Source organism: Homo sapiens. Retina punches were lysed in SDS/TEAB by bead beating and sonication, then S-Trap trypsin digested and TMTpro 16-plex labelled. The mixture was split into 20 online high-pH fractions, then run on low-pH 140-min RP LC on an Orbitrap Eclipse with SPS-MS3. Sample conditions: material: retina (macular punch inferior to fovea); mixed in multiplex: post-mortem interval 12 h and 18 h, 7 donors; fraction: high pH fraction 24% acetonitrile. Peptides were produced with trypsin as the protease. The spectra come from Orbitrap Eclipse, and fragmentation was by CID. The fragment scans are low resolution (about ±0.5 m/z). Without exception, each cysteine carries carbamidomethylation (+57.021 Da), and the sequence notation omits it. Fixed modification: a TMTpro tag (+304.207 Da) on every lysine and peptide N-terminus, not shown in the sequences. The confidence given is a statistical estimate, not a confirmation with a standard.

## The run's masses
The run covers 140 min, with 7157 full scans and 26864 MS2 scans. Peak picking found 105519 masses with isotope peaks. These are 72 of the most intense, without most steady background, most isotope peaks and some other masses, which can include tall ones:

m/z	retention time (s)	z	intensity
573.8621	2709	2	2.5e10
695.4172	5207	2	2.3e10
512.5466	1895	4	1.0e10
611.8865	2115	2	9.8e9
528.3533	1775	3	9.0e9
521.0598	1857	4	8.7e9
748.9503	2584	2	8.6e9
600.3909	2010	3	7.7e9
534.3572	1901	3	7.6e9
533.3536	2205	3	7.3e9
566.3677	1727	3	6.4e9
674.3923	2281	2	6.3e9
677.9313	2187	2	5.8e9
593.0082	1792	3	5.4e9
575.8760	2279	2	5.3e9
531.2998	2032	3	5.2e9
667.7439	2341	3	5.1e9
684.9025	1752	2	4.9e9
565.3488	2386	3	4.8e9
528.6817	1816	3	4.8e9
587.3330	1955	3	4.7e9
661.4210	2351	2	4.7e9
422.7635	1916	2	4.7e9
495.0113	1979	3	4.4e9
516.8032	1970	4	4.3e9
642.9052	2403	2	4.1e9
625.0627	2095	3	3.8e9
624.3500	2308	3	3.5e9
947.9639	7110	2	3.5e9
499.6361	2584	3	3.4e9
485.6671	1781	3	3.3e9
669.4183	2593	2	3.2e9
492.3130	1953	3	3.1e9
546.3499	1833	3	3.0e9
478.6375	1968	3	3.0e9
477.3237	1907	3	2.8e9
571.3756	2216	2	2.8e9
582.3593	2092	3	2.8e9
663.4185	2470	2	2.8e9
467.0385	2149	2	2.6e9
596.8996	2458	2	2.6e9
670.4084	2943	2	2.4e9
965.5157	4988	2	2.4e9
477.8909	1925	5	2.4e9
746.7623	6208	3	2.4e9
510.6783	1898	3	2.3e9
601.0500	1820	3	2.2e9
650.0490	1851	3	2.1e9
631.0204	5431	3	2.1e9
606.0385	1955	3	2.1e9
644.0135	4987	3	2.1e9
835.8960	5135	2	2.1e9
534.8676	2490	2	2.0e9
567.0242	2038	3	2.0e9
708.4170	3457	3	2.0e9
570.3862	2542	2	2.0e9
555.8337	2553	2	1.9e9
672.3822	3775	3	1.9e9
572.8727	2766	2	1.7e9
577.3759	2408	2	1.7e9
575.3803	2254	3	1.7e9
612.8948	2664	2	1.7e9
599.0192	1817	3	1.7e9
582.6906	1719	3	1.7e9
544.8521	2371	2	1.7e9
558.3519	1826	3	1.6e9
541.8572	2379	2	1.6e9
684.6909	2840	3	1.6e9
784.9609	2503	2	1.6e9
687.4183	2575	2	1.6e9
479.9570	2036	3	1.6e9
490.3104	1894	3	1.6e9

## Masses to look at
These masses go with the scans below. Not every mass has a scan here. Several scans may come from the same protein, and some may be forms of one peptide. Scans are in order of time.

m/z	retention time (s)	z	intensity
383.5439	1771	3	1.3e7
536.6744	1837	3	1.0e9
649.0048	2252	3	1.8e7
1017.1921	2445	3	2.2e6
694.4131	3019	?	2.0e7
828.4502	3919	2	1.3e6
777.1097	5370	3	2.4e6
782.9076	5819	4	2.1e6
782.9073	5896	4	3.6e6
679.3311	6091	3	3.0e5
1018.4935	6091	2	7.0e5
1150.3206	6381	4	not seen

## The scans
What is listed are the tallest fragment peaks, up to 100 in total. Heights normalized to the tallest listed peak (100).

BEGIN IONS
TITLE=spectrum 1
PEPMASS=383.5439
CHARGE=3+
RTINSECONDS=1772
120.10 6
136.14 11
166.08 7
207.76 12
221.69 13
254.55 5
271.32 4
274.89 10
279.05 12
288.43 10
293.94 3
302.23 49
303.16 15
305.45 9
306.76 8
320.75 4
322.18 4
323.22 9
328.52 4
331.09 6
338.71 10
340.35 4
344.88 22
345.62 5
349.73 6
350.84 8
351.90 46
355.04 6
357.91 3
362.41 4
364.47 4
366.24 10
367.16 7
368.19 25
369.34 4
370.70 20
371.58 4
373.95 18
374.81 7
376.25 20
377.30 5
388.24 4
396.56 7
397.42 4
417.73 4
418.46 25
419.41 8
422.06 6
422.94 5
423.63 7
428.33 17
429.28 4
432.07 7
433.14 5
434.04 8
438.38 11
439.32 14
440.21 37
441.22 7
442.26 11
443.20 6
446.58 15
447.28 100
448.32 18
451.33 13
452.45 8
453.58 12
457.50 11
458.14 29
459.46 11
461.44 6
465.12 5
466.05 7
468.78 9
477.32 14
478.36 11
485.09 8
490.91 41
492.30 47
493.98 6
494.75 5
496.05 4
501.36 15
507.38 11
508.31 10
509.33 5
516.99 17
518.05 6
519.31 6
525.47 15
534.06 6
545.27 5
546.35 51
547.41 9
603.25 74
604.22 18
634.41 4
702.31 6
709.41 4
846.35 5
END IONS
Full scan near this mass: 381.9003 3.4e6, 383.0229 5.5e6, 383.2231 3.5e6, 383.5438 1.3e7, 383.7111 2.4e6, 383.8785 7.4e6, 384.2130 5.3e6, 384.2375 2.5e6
Peptide call: AAVYHHF
Confidence in the match: 0.99
Ion assignments: 120.10 imm. F, 136.14 imm. Y, 166.08 y1+, 302.23 y4++, 303.16 y2+, 351.90 y5++, 376.25 b1+, 377.30 b1+ 13C, 440.21 y3+, 441.22 y3+ 13C, 447.28 b2+, 448.32 b2+ 13C, 492.30 b6++, 546.35 b3+, 547.41 b3+ 13C, 603.25 y4+, 604.22 y4+ 13C, 702.31 y5+, 709.41 b4+

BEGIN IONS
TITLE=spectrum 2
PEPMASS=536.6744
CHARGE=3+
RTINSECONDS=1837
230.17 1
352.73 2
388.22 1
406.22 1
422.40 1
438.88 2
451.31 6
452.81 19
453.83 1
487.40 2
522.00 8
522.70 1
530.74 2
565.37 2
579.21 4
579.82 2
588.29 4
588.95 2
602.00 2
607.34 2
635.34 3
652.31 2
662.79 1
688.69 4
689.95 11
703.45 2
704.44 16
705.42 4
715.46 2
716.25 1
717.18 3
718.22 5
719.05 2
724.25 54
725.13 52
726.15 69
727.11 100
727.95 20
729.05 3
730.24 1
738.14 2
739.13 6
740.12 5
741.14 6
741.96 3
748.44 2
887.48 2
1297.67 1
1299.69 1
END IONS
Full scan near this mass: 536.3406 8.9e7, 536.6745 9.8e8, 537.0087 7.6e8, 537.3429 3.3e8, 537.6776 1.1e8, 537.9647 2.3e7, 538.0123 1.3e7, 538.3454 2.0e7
Peptide call: TQTLRPGVK
Confidence in the match: 0.90
Ion assignments: 352.73 y4++, 451.31 y1+, 452.81 b5++, 579.21 b8++, 602.00 y8++, 635.34 b3+, 704.44 y4+, 705.42 y4+ 13C, 748.44 b4+, 887.48 b5-NH3+

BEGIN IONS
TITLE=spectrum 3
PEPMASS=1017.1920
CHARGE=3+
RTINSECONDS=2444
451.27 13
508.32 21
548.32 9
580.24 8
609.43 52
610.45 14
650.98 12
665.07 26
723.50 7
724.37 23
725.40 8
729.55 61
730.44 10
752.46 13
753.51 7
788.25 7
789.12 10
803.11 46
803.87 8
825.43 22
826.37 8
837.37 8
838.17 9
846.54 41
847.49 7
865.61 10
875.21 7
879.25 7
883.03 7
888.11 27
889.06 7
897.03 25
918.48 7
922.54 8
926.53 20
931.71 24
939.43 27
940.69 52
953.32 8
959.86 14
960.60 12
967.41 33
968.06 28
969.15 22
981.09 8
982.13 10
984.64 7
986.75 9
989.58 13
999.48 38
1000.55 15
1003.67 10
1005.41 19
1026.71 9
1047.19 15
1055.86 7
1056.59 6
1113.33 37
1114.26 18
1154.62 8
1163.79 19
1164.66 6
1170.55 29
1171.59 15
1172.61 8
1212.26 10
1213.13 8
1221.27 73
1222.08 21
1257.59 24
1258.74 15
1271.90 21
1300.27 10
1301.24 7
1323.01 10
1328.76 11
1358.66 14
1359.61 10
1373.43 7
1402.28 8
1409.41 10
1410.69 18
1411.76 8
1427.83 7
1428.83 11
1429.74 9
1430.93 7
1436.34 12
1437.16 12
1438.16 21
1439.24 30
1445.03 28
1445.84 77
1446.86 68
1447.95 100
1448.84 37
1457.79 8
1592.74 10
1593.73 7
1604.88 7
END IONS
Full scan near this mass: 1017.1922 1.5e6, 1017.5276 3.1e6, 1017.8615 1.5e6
Peptide call: TKSCSGVEFSTSGSSNTDTGK
Confidence in the match: 0.99
Ion assignments: 451.27 y1+, 508.32 y2+, 609.43 y3+, 610.45 y3+ 13C, 665.07 b7++, 723.50 y12++, 724.37 y4+, 725.40 y4+ 13C, 729.55 b8++, 803.11 b9++, 825.43 y5+, 826.37 y5+ 13C, 837.37 b10-H2O++, 846.54 b10++, 888.11 b11-H2O++, 897.03 b11++, 922.54 y6-NH3+, 939.43 y6+, 940.69 b12++, 1003.67 b14-H2O++, 1047.19 b15-H2O++, 1055.86 b15++, 1113.33 b16++, 1163.79 b17++, 1170.55 y9+, 1171.59 y9+ 13C, 1212.26 b18-H2O++, 1221.27 b18++, 1257.59 y10+, 1258.74 y10+ 13C, 1271.90 b19++, 1300.27 b20++, 1328.76 b7+, 1358.66 y11+, 1359.61 y11+ 13C, 1445.84 y12+, 1446.86 y12+ 13C, 1457.79 b8+, 1592.74 y13+, 1593.73 y13+ 13C, 1604.88 b9+

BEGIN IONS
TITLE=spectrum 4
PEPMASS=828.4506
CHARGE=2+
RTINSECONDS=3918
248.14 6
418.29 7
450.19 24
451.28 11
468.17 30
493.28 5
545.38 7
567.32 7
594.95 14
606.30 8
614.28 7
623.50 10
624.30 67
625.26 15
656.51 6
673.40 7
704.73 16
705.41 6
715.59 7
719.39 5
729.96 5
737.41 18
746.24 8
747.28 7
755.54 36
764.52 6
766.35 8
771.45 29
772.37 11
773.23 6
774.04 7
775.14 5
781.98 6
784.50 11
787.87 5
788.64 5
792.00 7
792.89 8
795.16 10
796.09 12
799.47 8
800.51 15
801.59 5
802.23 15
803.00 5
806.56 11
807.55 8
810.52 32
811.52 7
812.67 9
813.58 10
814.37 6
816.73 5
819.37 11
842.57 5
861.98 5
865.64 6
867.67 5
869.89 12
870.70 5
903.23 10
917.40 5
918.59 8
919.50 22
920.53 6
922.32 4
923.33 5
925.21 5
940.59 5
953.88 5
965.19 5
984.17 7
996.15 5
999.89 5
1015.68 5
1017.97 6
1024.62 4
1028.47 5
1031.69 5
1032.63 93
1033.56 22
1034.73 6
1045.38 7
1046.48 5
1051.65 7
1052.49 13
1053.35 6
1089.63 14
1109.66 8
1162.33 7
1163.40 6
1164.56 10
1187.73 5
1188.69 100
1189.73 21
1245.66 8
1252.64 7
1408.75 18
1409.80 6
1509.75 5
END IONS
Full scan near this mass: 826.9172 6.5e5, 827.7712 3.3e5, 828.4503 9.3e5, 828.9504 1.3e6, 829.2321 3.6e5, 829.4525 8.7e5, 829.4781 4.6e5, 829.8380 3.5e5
Peptide call: VNNSSLIGVGYTQ
Confidence in the match: 0.99
Ion assignments: 248.14 y2+, 450.19 y4-H2O+, 468.17 y4+, 567.32 y5+, 606.30 y6-H2O+, 614.28 b3-H2O+, 624.30 y6+, 625.26 y6+ 13C, 737.41 y7+, 806.56 b5+, 819.37 p-H2O++, 919.50 b6+, 1024.62 y10+, 1032.63 b7+, 1033.56 b7+ 13C, 1089.63 b8+, 1188.69 b9+, 1189.73 b9+ 13C, 1245.66 b10+, 1252.64 y12+, 1408.75 b11+, 1409.80 b11+ 13C, 1509.75 b12+

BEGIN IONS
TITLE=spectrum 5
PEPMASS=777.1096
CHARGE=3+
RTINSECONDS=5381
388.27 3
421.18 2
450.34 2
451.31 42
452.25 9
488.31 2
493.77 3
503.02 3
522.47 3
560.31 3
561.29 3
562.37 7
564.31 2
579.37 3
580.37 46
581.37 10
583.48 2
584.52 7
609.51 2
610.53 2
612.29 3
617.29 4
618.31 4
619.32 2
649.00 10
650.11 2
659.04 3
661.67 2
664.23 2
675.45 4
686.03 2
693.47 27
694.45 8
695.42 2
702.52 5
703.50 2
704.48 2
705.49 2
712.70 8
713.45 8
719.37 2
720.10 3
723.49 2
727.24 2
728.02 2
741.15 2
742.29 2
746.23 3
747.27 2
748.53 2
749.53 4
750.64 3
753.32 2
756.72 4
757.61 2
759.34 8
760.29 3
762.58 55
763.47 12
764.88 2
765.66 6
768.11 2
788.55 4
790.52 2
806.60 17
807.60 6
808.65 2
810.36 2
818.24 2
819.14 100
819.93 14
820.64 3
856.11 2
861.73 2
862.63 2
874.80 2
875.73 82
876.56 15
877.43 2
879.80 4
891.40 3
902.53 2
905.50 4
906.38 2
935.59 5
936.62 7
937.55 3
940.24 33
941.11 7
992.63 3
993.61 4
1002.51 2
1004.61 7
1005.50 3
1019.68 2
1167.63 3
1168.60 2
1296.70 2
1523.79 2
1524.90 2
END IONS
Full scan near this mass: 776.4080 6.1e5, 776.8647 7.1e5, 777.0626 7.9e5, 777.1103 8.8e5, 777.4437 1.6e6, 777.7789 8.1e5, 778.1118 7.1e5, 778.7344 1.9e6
Peptide call: ADIDATLYEQVILEK
Confidence in the match: 0.99
Ion assignments: 451.31 y1+, 452.25 y1+ 13C, 562.37 y2-H2O+, 580.37 y2+, 581.37 y2+ 13C, 649.00 b9++, 675.45 y3-H2O+, 693.47 y3+, 694.45 y3+ 13C, 719.37 b4+, 720.10 y9++, 762.58 b11++, 788.55 y4-H2O+, 806.60 y4+, 807.60 y4+ 13C, 819.14 b12++, 875.73 b13++, 891.40 b6+, 940.24 b14++, 1004.61 b7+, 1005.50 b7+ 13C, 1167.63 b8+, 1168.60 b8+ 13C, 1296.70 b9+, 1523.79 b11+, 1524.90 b11+ 13C

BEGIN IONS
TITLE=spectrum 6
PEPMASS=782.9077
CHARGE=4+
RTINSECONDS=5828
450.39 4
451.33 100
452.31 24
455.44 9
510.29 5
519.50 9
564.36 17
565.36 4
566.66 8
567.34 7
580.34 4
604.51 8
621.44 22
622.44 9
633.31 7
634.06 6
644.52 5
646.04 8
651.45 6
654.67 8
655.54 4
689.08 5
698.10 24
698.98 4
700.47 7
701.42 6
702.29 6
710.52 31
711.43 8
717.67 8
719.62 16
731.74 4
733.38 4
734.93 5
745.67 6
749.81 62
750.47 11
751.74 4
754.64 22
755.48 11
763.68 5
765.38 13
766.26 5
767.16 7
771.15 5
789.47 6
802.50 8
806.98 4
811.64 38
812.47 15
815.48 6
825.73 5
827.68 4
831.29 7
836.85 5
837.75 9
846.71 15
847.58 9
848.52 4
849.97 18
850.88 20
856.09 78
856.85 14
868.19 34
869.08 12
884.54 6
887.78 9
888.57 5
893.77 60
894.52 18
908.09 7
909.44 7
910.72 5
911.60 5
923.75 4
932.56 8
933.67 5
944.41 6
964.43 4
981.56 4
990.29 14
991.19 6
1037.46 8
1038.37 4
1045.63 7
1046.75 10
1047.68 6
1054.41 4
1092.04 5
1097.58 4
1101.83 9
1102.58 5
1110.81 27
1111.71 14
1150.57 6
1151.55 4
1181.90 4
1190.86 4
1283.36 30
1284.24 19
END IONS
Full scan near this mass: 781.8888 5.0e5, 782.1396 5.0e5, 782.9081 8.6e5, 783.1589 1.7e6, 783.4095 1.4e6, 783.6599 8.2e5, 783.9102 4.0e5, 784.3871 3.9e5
Peptide call: WNTDN[Deamidated]TLGTEIAIEDQICQGLK
Confidence in the match: 0.50
Competing matches: WN[Deamidated]TDNTLGTEIAIEDQICQGLK (prob. 0.45)
Ion assignments under the best match: 451.33 y1+, 452.31 y1+ 13C, 455.44 y5++, 564.36 y2+, 565.36 y2+ 13C, 604.51 y3-NH3+ or b8++, 621.44 y3+, 622.44 y3+ 13C, 698.10 y9++, 749.81 y4+, 754.64 y10++, 802.50 b12-H2O++, 811.64 b12++, 846.71 y12++, 868.19 b13++, 909.44 y5+, 932.56 b14++, 990.29 y15++ or b15++, 1037.46 b6+, 1038.37 b6+ 13C, 1046.75 y16++, 1101.83 b17-H2O++, 1110.81 b17++, 1283.36 b20++

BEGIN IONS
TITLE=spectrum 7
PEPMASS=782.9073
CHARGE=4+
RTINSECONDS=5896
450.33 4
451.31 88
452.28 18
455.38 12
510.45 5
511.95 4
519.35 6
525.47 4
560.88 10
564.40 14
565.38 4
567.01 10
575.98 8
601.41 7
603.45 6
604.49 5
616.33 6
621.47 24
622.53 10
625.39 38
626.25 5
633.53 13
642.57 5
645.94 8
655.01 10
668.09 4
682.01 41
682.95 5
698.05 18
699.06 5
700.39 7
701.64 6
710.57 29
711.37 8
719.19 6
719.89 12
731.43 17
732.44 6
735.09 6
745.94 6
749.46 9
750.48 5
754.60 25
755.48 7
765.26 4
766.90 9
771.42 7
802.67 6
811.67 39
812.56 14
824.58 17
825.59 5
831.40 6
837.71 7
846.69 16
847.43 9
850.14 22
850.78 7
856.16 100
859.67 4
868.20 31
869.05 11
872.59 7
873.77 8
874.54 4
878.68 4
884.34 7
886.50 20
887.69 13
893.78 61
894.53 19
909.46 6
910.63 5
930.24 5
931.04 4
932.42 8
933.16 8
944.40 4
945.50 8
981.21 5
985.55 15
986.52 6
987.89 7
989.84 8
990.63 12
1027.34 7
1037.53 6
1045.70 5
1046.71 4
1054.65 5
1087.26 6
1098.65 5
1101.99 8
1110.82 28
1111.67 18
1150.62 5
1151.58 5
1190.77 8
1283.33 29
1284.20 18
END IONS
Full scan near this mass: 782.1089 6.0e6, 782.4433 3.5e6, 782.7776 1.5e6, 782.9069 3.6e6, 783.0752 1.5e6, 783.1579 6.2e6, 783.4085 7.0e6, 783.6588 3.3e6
Peptide call: WNTDN[Deamidated]TLGTEIAIEDQICQGLK
Confidence in the match: 0.50
Competing matches: WN[Deamidated]TDNTLGTEIAIEDQICQGLK (prob. 0.45)
Ion assignments under the best match: 451.31 y1+, 452.28 y1+ 13C, 455.38 y5++, 564.40 y2+, 565.38 y2+ 13C, 621.47 y3+, 622.53 y3+ 13C, 633.53 y8++, 698.05 y9++, 731.43 y4-H2O+, 749.46 y4+, 750.48 y4+ 13C, 754.60 y10++, 766.90 b11-H2O++, 811.67 b12++, 846.69 y12++, 868.20 b13++, 909.46 y5+, 1037.53 b6+, 1110.82 b17++, 1283.33 b20++

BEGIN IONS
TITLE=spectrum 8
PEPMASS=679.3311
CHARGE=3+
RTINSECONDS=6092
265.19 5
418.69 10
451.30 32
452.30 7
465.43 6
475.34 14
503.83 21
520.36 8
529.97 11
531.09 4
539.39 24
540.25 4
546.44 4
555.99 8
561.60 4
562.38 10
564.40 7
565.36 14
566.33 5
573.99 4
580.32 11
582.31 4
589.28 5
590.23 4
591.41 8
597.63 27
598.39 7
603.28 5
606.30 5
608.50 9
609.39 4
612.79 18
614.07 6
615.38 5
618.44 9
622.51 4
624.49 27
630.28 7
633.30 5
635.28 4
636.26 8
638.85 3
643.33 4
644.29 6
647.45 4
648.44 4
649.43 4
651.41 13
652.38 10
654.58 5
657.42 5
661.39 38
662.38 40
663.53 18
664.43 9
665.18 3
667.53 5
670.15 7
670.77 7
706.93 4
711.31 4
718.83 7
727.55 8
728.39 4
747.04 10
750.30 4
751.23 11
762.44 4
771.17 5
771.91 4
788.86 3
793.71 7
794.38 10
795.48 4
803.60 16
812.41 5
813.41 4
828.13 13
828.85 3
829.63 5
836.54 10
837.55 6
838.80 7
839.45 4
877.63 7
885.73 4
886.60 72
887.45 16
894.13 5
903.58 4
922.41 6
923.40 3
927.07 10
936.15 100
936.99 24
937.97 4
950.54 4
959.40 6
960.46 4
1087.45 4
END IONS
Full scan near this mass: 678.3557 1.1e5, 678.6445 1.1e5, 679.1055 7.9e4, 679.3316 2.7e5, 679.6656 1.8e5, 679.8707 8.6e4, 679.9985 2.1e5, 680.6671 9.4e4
Peptide call: QCQDLGAFTESMVVF
Confidence in the match: 0.90
Ion assignments: 265.19 y2+, 475.34 b5++, 539.39 b7++, 565.36 a2+, 582.31 y5+, 612.79 b8++, 711.31 y6+, 812.41 y7+, 828.13 b12-H2O++, 836.54 b4+, 837.55 b4+ 13C, 886.60 b13++, 927.07 b14-H2O++, 936.15 b14++, 959.40 y8+, 960.46 y8+ 13C, 1087.45 y10+

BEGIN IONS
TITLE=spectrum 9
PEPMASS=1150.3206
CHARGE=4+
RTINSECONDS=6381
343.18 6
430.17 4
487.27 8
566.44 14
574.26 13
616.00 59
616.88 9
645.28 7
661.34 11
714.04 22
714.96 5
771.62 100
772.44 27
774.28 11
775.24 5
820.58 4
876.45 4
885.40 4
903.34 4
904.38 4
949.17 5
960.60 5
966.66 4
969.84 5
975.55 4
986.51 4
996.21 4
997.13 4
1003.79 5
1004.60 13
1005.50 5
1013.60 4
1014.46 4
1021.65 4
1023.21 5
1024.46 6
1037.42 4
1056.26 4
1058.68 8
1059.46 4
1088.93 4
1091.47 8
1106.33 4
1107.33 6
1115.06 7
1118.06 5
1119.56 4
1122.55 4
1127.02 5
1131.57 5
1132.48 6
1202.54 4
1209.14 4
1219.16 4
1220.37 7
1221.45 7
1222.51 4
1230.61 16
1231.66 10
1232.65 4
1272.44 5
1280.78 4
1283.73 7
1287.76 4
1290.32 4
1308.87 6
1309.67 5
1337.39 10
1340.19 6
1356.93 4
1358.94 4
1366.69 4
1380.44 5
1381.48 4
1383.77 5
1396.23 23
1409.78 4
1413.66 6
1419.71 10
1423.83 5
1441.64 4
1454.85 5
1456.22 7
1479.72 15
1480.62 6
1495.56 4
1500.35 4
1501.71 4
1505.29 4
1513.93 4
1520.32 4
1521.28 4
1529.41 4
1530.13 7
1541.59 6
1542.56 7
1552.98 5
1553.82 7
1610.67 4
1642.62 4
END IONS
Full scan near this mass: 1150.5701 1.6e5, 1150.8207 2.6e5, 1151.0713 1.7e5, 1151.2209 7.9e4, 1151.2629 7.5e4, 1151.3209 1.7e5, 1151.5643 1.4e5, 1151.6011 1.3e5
Peptide call: RGLEELEVPVDPPPSSPAQEALDLLFNCESTEEASGSPAR
Confidence in the match: 0.99
Ion assignments: 343.18 y3+, 430.17 y4+, 487.27 y5+, 566.44 b7++, 574.26 y6+, 616.00 b8++, 645.28 y7+, 714.04 b10++, 771.62 b11++, 774.28 y8+, 775.24 y8+ 13C, 885.40 y9-H2O+, 903.34 y9+, 1004.60 y10+, 1005.50 y10+ 13C, 1091.47 y11+, 1131.57 b7+, 1220.37 y12+, 1230.61 b8+, 1231.66 b8+ 13C, 1340.19 y25++, 1380.44 y13+, 1381.48 y13+ 13C, 1383.77 y26++, 1409.78 b10-NH3+, 1479.72 b25++, 1552.98 b26++

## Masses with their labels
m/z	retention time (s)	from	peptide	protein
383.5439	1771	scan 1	AAVYHHF	C3
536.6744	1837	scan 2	TQTLRPGVK	VDAC2 (or a close relative)
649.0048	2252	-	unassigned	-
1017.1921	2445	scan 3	TKSCSGVEFSTSGSSNTDTGK	VDAC2
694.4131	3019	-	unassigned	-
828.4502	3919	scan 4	VNNSSLIGVGYTQ	VDAC2
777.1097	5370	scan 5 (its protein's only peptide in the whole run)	ADIDATLYEQVILEK	ANO10 (rests on one peptide)
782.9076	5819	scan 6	WNTDN[Deamidated]TLGTEIAIEDQICQGLK (site uncertain)	VDAC2
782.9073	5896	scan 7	WNTDN[Deamidated]TLGTEIAIEDQICQGLK (site uncertain)	VDAC2
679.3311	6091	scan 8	QCQDLGAFTESMVVF	C3
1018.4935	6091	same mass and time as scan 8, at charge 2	QCQDLGAFTESMVVF	C3
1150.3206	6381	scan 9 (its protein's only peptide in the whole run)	RGLEELEVPVDPPPSSPAQEALDLLFNCESTEEASGSPAR	SNX15 (rests on one peptide)

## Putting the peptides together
- Scans 1 and 8: 2 peptides of Complement C3 (C3, P01024). These scans cover residues 914-920 and 1645-1659 of its 1663 residues.
- Scans 2, 3, 4, 6 and 7: 4 peptides of Non-selective voltage-gated ion channel VDAC2 (VDAC2, P45880). These scans cover residues 44-64, 86-107 and 248-267 of its 294 residues. 1 of the peptides could also come from a close relative.